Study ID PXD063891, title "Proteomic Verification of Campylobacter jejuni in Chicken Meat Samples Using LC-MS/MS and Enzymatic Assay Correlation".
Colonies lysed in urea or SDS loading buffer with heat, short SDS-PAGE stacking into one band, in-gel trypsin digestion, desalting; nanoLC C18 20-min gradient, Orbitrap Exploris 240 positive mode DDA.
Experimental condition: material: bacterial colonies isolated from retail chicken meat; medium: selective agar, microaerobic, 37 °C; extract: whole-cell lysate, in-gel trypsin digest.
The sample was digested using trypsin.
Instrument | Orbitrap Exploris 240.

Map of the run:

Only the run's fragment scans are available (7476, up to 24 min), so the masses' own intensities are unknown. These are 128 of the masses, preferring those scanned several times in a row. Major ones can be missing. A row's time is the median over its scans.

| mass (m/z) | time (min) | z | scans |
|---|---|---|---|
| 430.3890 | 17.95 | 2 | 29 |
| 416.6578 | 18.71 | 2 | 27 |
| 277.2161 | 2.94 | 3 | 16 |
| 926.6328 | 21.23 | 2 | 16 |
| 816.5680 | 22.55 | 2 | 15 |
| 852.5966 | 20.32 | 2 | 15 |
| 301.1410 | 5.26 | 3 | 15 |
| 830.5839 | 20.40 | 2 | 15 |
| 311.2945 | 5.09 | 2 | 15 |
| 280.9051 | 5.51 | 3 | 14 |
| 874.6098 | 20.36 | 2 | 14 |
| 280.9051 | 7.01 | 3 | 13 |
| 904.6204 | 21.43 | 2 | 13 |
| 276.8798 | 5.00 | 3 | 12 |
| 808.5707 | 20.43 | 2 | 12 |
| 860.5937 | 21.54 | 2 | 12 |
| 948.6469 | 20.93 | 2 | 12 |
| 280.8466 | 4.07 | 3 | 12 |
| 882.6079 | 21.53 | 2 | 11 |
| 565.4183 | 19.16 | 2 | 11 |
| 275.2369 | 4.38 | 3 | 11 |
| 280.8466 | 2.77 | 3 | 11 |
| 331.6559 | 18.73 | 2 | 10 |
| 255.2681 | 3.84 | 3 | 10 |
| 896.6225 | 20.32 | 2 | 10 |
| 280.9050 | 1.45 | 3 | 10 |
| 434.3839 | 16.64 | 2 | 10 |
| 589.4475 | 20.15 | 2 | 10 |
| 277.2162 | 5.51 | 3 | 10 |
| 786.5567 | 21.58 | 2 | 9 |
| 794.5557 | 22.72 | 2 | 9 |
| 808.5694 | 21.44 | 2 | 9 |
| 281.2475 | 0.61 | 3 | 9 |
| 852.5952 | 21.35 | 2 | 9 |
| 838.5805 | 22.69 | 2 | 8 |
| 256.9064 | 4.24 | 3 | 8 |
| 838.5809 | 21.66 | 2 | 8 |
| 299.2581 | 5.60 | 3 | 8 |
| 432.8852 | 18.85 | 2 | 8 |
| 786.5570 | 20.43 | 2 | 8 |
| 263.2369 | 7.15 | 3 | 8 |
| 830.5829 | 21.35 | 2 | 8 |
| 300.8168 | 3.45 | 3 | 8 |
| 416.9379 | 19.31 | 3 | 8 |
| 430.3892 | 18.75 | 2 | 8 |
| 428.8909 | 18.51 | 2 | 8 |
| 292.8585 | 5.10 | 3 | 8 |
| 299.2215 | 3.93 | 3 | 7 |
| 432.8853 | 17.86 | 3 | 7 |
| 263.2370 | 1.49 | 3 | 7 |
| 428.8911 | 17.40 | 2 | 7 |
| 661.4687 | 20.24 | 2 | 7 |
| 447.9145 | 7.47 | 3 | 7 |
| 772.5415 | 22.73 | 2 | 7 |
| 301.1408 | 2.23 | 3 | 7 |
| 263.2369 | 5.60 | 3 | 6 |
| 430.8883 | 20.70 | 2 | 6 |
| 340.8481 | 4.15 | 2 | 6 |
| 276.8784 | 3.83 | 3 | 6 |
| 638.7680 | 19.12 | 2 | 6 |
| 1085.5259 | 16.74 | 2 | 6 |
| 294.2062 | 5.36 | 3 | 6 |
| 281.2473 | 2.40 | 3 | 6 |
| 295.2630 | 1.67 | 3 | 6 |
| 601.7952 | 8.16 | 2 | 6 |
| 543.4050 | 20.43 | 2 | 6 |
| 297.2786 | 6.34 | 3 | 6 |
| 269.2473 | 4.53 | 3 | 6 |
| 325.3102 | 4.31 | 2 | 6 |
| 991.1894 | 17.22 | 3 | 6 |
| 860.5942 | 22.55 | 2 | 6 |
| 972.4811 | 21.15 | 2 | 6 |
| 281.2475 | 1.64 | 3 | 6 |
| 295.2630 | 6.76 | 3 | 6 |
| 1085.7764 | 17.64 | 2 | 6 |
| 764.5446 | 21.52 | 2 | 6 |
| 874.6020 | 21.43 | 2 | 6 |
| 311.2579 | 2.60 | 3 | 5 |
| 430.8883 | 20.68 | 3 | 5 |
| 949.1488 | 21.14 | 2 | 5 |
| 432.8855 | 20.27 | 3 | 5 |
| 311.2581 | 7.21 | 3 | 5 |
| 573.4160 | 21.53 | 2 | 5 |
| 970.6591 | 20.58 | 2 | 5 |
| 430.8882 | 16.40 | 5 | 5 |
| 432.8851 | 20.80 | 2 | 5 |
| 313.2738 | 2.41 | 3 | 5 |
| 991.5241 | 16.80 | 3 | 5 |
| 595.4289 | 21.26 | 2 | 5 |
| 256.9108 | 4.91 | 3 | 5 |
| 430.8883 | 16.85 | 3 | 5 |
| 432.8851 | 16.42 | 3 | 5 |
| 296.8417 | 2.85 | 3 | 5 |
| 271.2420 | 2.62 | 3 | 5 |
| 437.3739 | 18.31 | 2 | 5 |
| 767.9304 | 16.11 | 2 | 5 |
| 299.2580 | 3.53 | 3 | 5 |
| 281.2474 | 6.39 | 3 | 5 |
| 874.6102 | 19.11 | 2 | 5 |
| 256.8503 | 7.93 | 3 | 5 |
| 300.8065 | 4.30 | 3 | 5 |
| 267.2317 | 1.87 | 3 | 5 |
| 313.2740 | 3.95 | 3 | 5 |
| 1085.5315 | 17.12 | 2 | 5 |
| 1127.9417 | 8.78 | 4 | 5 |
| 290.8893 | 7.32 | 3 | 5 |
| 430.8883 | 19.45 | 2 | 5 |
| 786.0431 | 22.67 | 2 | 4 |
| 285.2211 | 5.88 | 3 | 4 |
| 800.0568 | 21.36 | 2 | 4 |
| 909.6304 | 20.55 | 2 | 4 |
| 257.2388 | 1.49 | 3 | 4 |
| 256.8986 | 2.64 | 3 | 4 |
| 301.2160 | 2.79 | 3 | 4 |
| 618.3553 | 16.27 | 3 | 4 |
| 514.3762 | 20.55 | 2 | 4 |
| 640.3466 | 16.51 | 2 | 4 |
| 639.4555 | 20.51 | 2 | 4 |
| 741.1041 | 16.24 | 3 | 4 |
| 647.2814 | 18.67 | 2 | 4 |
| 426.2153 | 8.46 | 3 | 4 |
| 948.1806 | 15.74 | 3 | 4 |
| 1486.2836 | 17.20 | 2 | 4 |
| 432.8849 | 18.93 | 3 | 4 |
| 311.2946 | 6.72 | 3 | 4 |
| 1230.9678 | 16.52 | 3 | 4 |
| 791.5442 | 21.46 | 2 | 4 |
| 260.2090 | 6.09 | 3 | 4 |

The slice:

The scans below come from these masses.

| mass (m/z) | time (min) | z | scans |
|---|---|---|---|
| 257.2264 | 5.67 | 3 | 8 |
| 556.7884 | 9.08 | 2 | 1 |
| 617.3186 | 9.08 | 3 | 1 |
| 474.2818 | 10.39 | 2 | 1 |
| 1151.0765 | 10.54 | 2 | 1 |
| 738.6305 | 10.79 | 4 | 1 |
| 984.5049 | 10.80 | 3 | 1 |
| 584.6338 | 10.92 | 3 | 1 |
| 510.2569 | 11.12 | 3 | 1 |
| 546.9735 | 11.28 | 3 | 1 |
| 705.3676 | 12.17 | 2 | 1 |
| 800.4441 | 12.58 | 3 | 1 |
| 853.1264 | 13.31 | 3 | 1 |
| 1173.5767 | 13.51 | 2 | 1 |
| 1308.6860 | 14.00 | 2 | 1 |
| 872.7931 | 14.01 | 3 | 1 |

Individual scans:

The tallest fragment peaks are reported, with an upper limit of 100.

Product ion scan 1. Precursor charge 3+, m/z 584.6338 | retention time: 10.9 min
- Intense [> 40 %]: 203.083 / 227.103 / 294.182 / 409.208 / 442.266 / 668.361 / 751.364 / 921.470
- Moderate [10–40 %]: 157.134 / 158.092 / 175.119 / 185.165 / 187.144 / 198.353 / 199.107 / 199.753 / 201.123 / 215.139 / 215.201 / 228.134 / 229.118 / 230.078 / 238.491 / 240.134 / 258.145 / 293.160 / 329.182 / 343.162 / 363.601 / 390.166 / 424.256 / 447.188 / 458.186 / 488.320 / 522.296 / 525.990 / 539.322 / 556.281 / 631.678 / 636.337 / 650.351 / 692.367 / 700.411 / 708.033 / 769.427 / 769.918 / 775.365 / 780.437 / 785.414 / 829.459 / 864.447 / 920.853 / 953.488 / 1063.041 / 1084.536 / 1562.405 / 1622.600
Putative IDs:
1) EKAIPEYGLDNIDFK (99%)
Peak labels:
- 199.107: internal PE-CO
- 201.123: internal LD-CO
- 227.103: internal PE
- 228.134: internal NI
- 229.118: internal LD
- 230.078: internal DN
- 240.134: b2-H2O
- 258.145: b2
- 294.182: y2
- 329.182: b3
- 343.162: internal LDN
- 390.166: internal PEY
- 409.208: y3
- 424.256: b4-H2O
- 442.266: b4
- 447.188: internal PEYG
- 458.186: internal DNID
- 522.296: y4
- 539.322: b5
- 636.337: y5
- 650.351: b6-H2O
- 668.361: b6
- 751.364: y6
- 864.447: y7
- 921.470: y8
- 1084.536: y9

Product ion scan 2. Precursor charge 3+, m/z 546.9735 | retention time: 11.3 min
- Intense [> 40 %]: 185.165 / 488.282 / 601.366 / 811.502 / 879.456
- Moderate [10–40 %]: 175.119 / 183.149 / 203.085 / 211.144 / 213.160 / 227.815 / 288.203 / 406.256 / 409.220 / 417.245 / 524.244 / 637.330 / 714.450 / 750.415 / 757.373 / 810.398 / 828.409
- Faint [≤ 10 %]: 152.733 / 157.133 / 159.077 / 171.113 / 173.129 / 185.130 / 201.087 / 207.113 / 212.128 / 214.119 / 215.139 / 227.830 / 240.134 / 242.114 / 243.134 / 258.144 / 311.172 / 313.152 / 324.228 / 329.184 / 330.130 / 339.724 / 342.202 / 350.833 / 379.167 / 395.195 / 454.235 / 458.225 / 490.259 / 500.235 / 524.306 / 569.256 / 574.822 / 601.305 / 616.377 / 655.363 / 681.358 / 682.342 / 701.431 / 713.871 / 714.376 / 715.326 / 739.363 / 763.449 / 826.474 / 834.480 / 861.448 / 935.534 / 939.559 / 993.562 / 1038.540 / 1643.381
Putative IDs:
1) EKAEELGAPILAEIR (99%)
Peak labels:
- 157.133: internal LA-CO
- 171.113: internal LG
- 175.119: y1
- 183.149: internal PI-CO
- 185.130: internal LA
- 201.087: internal AE
- 211.144: internal PI
- 215.139: internal EL-CO
- 240.134: b2-H2O
- 243.134: internal EL
- 258.144: b2
- 288.203: y2
- 311.172: b3-H2O
- 324.228: internal PIL
- 329.184: b3
- 330.130: internal AEE
- 406.256: y7++
- 417.245: y3
- 458.225: b4
- 488.282: y4
- 524.306: internal PILAE
- 569.256: b5-H2O
- 601.366: y5
- 682.342: b6-H2O
- 714.450: y6
- 739.363: b7-H2O
- 757.373: b7
- 810.398: b8-H2O
- 811.502: y7
- 828.409: b8
- 939.559: y9
- 1038.540: b10
Probable co-eluting peptide: VIELIDAYR (2+, m/z 546.31): b2 213.160, b3 342.202, y3 409.220, y4 524.244, y5 637.330, y6 750.415, y7 879.456

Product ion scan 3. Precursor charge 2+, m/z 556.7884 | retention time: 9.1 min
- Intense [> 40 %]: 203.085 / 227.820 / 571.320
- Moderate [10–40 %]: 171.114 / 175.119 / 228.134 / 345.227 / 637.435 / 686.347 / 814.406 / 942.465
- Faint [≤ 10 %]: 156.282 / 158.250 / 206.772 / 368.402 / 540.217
Putative IDs:
1) GLGAGADPEIGR (99%)
Peak labels:
- 171.114: b2
- 175.119: y1
- 228.134: b3
- 345.227: y3
- 571.320: y5
- 686.347: y6
- 814.406: y8
- 942.465: y10

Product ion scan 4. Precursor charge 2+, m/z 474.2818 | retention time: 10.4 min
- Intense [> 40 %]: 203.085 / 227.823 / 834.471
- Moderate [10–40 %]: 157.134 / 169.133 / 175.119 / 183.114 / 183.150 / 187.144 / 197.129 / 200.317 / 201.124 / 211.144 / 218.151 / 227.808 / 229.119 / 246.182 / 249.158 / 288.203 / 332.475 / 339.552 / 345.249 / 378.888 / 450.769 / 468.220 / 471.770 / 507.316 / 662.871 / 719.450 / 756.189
Putative IDs:
1) LDQVFVVK (98%)
Peak labels:
- 201.124: a2
- 229.119: b2
- 246.182: y2
- 345.249: y3
- 719.450: y6
- 834.471: y7

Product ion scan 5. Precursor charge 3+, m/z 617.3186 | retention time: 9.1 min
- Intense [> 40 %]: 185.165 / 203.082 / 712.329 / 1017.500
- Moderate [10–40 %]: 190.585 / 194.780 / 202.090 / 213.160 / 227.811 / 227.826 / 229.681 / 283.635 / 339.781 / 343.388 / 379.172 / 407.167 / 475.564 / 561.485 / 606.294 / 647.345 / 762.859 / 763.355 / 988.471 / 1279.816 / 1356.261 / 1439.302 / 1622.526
Putative IDs:
1) LVLTPDGHPSADAQSSVR (90%)
Peak labels:
- 185.165: a2
- 213.160: b2
- 379.172: internal GHPS
- 407.167: internal PDGH
- 606.294: y12++
- 647.345: y6
- 712.329: y14++
- 762.859: y15++
- 763.355: y15++ M+1
- 1017.500: y10

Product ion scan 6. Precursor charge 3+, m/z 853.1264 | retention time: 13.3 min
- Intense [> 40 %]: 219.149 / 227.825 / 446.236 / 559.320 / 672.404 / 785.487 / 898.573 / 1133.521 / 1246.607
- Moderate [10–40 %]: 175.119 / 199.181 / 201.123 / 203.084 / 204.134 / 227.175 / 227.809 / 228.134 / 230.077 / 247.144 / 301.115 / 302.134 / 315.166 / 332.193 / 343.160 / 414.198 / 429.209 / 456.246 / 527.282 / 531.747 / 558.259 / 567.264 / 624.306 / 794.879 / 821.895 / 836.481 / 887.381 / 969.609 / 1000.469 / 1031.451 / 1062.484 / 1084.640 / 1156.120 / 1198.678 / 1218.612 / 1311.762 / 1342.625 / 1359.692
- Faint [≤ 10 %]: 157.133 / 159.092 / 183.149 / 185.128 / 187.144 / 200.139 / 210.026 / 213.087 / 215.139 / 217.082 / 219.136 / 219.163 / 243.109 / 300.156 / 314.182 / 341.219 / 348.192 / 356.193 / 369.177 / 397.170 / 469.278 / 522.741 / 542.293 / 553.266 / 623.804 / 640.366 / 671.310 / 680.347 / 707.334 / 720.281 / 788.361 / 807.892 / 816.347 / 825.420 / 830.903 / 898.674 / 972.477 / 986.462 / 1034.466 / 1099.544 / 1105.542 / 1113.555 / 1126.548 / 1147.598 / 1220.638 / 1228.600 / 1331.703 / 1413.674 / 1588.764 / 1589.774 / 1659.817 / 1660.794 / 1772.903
Putative IDs:
1) FVTDADRQEAILNDALILINQGK (99%)
Peak labels:
- 157.133: internal AI-CO
- 185.128: internal AI
- 199.181: internal IL-CO
- 200.139: internal LN-CO
- 201.123: internal VT
- 204.134: y2
- 217.082: internal TD
- 219.149: a2
- 227.175: internal IL
- 228.134: internal LN
- 230.077: internal ND
- 243.109: internal NQ
- 247.144: b2
- 300.156: internal DAL
- 301.115: internal NDA
- 314.182: y3-H2O
- 315.166: y3-NH3
- 332.193: y3
- 341.219: internal ILN
- 343.160: internal LND
- 348.192: b3
- 356.193: internal INQ
- 414.198: internal LNDA
- 429.209: y4-NH3
- 446.236: y4
- 456.246: internal ILND
- 469.278: internal LINQ
- 522.741: b9-H2O++
- 531.747: b9++
- 542.293: y5-NH3
- 558.259: b10-H2O++
- 559.320: y5
- 567.264: b10++
- 623.804: b11++
- 624.306: b11++ M+1
- 672.404: y6
- 680.347: b12++
- 785.487: y7
- 788.361: b7-NH3
- 794.879: b14++
- 821.895: b15-NH3++
- 898.573: y8
- 969.609: y9
- 1062.484: b9
- 1084.640: y10
- 1133.521: b10
- 1147.598: y21-NH3++
- 1156.120: y21++
- 1198.678: y11
- 1218.612: a11
- 1228.600: b11-H2O
- 1246.607: b11
- 1311.762: y12
- 1331.703: a12
- 1359.692: b12
- 1588.764: b14
- 1589.774: b14 M+1

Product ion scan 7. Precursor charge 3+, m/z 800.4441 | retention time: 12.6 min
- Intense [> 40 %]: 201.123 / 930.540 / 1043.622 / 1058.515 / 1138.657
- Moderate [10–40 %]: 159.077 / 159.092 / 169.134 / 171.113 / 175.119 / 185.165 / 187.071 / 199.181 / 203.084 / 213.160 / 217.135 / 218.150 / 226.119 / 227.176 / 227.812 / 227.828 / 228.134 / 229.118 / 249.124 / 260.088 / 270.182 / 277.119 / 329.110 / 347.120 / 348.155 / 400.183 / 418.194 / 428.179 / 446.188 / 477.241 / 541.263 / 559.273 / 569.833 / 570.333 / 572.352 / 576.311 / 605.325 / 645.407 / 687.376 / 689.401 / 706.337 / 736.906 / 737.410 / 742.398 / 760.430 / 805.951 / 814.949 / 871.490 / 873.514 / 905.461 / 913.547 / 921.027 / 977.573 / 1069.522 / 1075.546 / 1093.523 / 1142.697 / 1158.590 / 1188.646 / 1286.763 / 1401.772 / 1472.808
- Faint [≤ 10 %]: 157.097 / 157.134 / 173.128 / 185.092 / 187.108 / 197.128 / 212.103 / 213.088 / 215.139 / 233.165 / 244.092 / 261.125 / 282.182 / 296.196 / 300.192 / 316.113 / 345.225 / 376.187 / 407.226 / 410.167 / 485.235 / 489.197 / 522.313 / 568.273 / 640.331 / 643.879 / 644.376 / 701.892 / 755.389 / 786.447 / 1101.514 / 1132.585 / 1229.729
Putative IDs:
1) SGDSVLVLGVADGSVLGLDATKAVR (99%)
Peak labels:
- 175.119: y1
- 244.092: internal ADG
- 260.088: b3
- 270.182: internal VLG
- 282.182: internal SVL-H2O
- 300.192: internal SVL
- 329.110: b4-H2O
- 345.225: y3
- 347.120: b4
- 418.194: a5
- 428.179: b5-H2O
- 446.188: b5
- 522.313: y10++
- 541.263: b6-H2O
- 559.273: b6
- 640.331: b7-H2O
- 643.879: y13++
- 644.376: y13++ M+1
- 645.407: y6
- 736.906: y15++
- 737.410: y15++ M+1
- 760.430: y7
- 786.447: y16++
- 805.951: y17-H2O++
- 814.949: y17++
- 871.490: y18++
- 873.514: y8
- 921.027: y19++
- 930.540: y9
- 977.573: y20++
- 1043.622: y10
- 1142.697: y11
- 1229.729: y12
- 1401.772: y14
- 1472.808: y15
Probable co-eluting peptide: VAGTAAASLAAM[Oxidation]ETPQLIDNLAVR (3+, m/z 800.42): b2 171.113, b3 228.134, y5 572.352, y6 687.376, y8 913.547, y10 1138.657

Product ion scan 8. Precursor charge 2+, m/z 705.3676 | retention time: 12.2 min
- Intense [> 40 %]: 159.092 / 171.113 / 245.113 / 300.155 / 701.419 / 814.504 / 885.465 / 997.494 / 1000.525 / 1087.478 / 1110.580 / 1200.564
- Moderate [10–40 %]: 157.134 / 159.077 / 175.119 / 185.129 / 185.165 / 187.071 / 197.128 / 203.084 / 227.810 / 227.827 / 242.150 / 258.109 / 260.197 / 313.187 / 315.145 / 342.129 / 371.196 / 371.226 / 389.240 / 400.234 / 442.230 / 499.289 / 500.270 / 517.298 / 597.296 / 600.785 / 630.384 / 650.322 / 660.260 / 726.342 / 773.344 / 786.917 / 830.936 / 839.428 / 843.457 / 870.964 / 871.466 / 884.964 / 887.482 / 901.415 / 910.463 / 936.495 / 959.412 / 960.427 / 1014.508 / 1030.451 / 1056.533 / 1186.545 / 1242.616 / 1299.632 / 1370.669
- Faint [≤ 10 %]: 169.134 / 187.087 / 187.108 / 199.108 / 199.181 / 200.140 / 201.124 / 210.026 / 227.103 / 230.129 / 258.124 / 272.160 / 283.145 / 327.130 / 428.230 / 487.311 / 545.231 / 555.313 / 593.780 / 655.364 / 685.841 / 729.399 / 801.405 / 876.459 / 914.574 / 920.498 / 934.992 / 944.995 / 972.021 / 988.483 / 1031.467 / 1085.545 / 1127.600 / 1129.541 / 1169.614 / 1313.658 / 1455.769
Putative IDs:
1) DALLSAIEYTGTR (99%)
Peak labels:
- 159.077: a2
- 175.119: y1
- 187.071: b2
- 272.160: a3
- 300.155: b3
- 500.270: b5
- 597.296: y5
- 726.342: y6
- 839.428: y7
- 910.463: y8
- 997.494: y9
- 1110.580: y10

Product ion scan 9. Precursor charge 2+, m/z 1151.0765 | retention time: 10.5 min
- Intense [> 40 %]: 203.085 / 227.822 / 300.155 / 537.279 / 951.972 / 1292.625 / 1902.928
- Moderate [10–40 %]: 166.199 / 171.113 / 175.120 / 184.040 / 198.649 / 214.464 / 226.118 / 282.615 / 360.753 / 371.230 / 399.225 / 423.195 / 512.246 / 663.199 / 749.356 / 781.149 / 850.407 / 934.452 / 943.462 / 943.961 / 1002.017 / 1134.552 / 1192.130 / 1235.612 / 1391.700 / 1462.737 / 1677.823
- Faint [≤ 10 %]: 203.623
Putative IDs:
1) VAEVPQGGTAVGTGINTPDGFSAR (99%)
Peak labels:
- 171.113: b2
- 175.120: y1
- 226.118: internal PQ
- 300.155: b3
- 371.230: a4
- 399.225: b4
- 512.246: internal PQGGTA
- 537.279: y5
- 749.356: y7
- 850.407: y8
- 943.462: y20-NH3++
- 943.961: y20-NH3++ M+1
- 951.972: y20++
- 1134.552: y11
- 1235.612: y12
- 1292.625: y13
- 1391.700: y14
- 1462.737: y15
- 1677.823: y18
- 1902.928: y20

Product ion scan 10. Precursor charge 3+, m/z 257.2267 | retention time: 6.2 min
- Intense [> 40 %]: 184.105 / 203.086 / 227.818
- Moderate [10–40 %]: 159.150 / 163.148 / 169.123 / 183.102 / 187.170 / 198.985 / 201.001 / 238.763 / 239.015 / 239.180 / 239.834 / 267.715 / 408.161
Putative IDs: none found

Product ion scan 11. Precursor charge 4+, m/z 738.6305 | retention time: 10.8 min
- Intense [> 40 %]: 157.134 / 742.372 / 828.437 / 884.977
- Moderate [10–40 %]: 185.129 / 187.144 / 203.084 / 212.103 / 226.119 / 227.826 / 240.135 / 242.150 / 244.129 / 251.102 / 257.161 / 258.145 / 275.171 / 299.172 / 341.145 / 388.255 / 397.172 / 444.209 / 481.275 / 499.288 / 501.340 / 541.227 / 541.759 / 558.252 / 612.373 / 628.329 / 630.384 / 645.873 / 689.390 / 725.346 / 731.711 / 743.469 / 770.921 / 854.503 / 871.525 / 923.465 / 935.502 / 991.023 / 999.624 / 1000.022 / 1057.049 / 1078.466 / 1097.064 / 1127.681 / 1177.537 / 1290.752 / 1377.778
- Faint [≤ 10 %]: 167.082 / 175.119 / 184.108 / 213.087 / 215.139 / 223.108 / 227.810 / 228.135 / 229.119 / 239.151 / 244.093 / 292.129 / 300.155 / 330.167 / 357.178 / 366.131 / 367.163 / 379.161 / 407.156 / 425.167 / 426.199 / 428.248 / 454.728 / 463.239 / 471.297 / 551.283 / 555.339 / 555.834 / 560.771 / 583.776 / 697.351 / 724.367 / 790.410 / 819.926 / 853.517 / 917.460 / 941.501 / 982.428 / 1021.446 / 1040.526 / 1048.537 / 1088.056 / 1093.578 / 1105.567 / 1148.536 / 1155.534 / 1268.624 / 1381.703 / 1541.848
Putative IDs:
1) ALDKAENPNETLDYSYQKQLELLQK (99%)
Peak labels:
- 157.134: a2
- 184.108: internal NP-CO
- 185.129: b2
- 187.144: internal TL-CO
- 212.103: internal NP
- 215.139: internal TL
- 223.108: internal YS-CO
- 229.119: internal LD
- 242.150: internal QL
- 244.093: internal EN
- 244.129: internal DK
- 251.102: internal YS
- 257.161: y2-H2O
- 258.145: y2-NH3
- 275.171: y2
- 292.129: internal YQ
- 300.155: b3
- 330.167: internal TLD
- 341.145: internal ENP
- 366.131: internal DYS
- 379.161: internal SYQ
- 388.255: y3
- 428.248: b4
- 444.209: internal DKAE
- 481.275: b5-H2O
- 499.288: b5
- 501.340: y4
- 541.759: b10++
- 555.339: y9-H2O++
- 555.834: y9-NH3++
- 583.776: b11-NH3++
- 612.373: y5-H2O
- 628.329: b6
- 630.384: y5
- 645.873: y10++
- 689.390: y11++
- 724.367: b7-H2O
- 725.346: b7-NH3
- 742.372: b7
- 743.469: y6
- 770.921: y12++
- 819.926: y13-NH3++
- 828.437: y13++
- 853.517: y7-H2O
- 854.503: y7-NH3
- 871.525: y7
- 884.977: y14++
- 935.502: y15++
- 991.023: y16-H2O++
- 999.624: y8
- 1000.022: y16++
- 1048.537: y17-NH3++
- 1057.049: y17++
- 1097.064: y18-NH3++
- 1105.567: y18++
- 1127.681: y9
- 1290.752: y10
- 1377.778: y11

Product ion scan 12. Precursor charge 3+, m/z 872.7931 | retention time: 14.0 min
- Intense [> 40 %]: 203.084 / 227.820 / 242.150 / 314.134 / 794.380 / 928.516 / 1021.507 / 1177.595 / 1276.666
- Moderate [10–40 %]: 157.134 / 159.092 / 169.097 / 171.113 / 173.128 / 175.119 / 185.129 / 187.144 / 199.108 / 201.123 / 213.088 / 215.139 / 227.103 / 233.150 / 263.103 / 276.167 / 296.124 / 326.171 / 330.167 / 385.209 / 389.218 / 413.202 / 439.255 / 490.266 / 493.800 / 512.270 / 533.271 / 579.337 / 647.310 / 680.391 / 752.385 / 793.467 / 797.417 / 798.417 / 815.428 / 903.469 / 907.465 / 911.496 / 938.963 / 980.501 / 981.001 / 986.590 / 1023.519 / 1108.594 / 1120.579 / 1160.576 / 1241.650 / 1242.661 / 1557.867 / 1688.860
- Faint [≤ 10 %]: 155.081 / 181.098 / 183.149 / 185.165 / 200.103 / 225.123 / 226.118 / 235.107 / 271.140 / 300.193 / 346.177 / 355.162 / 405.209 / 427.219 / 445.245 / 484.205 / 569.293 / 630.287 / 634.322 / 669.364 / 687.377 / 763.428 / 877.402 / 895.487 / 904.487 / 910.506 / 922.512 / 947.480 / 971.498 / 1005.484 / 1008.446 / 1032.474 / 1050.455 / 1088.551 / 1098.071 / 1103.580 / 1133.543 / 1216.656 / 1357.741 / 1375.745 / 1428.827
Putative IDs:
1) IQFTPDLLPTDVVGVNLFNQETR (99%)
Peak labels:
- 171.113: internal TP-CO
- 175.119: y1
- 181.098: internal TP-H2O
- 199.108: internal TP
- 213.088: internal PD
- 225.123: b2-NH3
- 242.150: b2
- 271.140: internal GVN
- 276.167: y2
- 296.124: internal TPD-H2O
- 314.134: internal TPD
- 326.171: internal PDL
- 346.177: internal FTP
- 389.218: b3
- 405.209: y3
- 413.202: internal PTDV
- 427.219: internal TPDL
- 439.255: internal PDLL
- 490.266: b4
- 512.270: internal PTDVV
- 533.271: y4
- 569.293: internal PTDVVG
- 630.287: y5-NH3
- 647.310: y5
- 794.380: y6
- 797.417: b7-H2O
- 815.428: b7
- 907.465: y7
- 910.506: b8-H2O
- 911.496: b8-NH3
- 928.516: b8
- 1021.507: y8
- 1120.579: y9
- 1160.576: y10-NH3
- 1177.595: y10
- 1241.650: b11
- 1242.661: b11 M+1
- 1276.666: y11
- 1375.745: y12
- 1688.860: y15

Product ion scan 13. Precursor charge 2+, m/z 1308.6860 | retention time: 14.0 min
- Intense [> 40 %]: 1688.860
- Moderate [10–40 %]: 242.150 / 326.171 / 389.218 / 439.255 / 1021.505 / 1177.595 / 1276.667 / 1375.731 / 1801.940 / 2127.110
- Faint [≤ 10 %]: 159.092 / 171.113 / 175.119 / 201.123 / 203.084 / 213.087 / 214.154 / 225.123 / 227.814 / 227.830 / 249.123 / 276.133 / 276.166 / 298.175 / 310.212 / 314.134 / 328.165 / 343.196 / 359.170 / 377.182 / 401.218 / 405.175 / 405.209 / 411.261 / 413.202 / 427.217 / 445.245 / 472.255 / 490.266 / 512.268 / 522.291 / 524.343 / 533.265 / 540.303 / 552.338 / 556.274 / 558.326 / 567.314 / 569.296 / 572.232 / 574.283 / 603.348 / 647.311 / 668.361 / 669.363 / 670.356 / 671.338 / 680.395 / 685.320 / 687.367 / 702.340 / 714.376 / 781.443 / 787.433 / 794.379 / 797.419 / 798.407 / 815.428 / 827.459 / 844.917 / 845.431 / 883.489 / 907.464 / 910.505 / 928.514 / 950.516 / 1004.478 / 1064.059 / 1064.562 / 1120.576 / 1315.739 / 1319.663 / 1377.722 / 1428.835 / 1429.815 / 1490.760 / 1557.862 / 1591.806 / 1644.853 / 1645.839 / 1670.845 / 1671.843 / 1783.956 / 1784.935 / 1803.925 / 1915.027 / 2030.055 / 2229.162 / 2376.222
The same neutral mass as scan 12, in a different charge state and at about the same time. Shared peaks include scan 12's y6, y7, y8, y9, y10, y11, y12 and y15.
Putative IDs:
1) IQFTPDLLPTDVVGVNLFNQETR (99%)
Peak labels:
- 175.119: y1
- 213.087: internal PD
- 214.154: a2
- 225.123: b2-NH3
- 242.150: b2
- 249.123: internal FT
- 276.133: internal QF
- 276.166: y2
- 314.134: internal TPD
- 326.171: internal PDL
- 359.170: internal QFT-H2O
- 377.182: internal QFT
- 389.218: b3
- 405.209: y3
- 413.202: internal PTDV
- 427.217: internal TPDL
- 439.255: internal PDLL
- 472.255: b4-H2O
- 490.266: b4
- 512.268: internal PTDVV
- 533.265: y4
- 569.296: internal PTDVVG
- 647.311: y5
- 685.320: b6-NH3
- 702.340: b6
- 787.433: a7
- 794.379: y6
- 797.419: b7-H2O
- 798.407: b7-NH3
- 815.428: b7
- 907.464: y7
- 910.505: b8-H2O
- 928.514: b8
- 1004.478: y8-NH3
- 1021.505: y8
- 1064.059: y19++
- 1120.576: y9
- 1177.595: y10
- 1276.667: y11
- 1375.731: y12
- 1490.760: y13
- 1591.806: y14
- 1670.845: y15-H2O
- 1671.843: y15-NH3
- 1688.860: y15
- 1801.940: y16
- 1915.027: y17
- 2030.055: y18
- 2127.110: y19

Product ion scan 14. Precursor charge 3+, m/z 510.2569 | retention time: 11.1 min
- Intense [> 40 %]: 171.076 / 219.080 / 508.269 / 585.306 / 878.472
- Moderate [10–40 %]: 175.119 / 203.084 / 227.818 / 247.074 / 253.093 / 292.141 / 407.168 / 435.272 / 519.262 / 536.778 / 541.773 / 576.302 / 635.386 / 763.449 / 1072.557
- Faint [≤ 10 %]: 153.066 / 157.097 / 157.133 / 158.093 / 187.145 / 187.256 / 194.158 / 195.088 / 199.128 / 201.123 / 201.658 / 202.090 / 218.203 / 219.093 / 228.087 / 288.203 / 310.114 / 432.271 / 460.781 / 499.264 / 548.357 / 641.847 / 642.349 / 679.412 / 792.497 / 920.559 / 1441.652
Putative IDs:
1) DMIPGHDQSLFLR (99%)
Peak labels:
- 158.093: y1-NH3
- 175.119: y1
- 195.088: internal GH
- 201.123: internal SL
- 219.080: a2
- 247.074: b2
- 253.093: internal HD
- 288.203: y2
- 292.141: internal PGH
- 310.114: internal GHD
- 407.168: internal PGHD
- 435.272: y3
- 499.264: y8-H2O++
- 508.269: y8++
- 536.778: y9++
- 548.357: y4
- 576.302: y10-H2O++
- 585.306: y10++
- 635.386: y5
- 641.847: y11++
- 642.349: y11++ M+1
- 763.449: y6
- 878.472: y7
- 1072.557: y9

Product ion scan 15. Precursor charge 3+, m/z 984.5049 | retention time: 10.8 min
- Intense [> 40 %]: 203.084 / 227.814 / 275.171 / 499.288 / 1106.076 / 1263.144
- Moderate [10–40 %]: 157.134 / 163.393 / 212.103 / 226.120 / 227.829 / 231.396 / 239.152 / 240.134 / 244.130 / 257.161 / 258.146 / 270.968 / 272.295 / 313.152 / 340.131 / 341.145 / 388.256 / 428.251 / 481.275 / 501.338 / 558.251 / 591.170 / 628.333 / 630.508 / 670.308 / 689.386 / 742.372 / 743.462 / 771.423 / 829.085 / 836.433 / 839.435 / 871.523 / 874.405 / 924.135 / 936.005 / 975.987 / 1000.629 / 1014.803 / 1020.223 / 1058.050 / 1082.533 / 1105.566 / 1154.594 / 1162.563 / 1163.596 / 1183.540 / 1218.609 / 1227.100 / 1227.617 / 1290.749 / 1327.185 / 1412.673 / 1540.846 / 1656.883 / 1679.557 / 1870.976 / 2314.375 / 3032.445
The same neutral mass as scan 11, at another charge and at about the same time. Recurring here: scan 11's y2, y3, y4, y6, y7, y10, y11++ and y18++.
Putative IDs:
1) ALDKAENPNETLDYSYQKQLELLQK (99%)
Peak labels:
- 157.134: a2
- 257.161: y2-H2O
- 258.146: y2-NH3
- 275.171: y2
- 341.145: internal ENP
- 388.256: y3
- 428.251: b4
- 481.275: b5-H2O
- 499.288: b5
- 501.338: y4
- 628.333: b6
- 670.308: internal PNETLD
- 689.386: y11++
- 742.372: b7
- 743.462: y6
- 839.435: b8
- 871.523: y7
- 1105.566: y18++
- 1106.076: y18++ M+1
- 1183.540: b11
- 1218.609: y20-NH3++
- 1227.100: y20++
- 1290.749: y10
- 1540.846: y12

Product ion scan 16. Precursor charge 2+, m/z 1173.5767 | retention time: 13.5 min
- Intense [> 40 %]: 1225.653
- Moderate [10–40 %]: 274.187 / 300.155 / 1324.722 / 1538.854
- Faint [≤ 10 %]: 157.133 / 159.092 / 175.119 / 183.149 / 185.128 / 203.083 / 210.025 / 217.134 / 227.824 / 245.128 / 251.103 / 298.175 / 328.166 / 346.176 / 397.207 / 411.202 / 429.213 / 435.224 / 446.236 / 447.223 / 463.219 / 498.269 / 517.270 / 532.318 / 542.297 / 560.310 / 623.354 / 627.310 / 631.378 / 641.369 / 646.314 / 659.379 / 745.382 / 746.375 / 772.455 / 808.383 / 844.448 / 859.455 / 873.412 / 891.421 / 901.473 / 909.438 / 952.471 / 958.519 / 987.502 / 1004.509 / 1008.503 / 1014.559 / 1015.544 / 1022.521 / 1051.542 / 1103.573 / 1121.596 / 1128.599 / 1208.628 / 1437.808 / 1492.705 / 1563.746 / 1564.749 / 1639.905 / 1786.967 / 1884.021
Putative IDs:
1) QGQLGLWAPMFGQEAAQIGMGR (60%)
2) ELREAQGHTEATPEAPTPTPGR picked at isotope +1 (15%)
Different peptides fit this precursor.
Peak labels (best match):
- 159.092: imm. W
- 175.119: y1
- 1008.503: y19-NH3++
- 1492.705: y14
- 1563.746: y15
- 1564.749: y15 M+1

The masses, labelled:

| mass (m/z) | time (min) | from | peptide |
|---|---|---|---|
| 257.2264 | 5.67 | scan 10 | not assigned |
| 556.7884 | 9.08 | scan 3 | GLGAGADPEIGR |
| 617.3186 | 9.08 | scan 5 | LVLTPDGHPSADAQSSVR |
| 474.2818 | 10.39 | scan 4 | LDQVFVVK |
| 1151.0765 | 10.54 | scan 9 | VAEVPQGGTAVGTGINTPDGFSAR |
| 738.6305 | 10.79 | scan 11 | ALDKAENPNETLDYSYQKQLELLQK |
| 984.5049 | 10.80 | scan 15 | ALDKAENPNETLDYSYQKQLELLQK |
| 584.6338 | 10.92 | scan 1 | EKAIPEYGLDNIDFK |
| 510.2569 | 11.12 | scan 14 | DMIPGHDQSLFLR |
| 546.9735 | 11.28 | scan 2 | EKAEELGAPILAEIR |
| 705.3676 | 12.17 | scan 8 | DALLSAIEYTGTR |
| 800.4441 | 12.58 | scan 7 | SGDSVLVLGVADGSVLGLDATKAVR |
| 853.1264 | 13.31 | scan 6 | FVTDADRQEAILNDALILINQGK |
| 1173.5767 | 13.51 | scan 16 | QGQLGLWAPMFGQEAAQIGMGR (uncertain) |
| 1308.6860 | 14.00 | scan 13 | IQFTPDLLPTDVVGVNLFNQETR |
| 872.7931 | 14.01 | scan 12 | IQFTPDLLPTDVVGVNLFNQETR |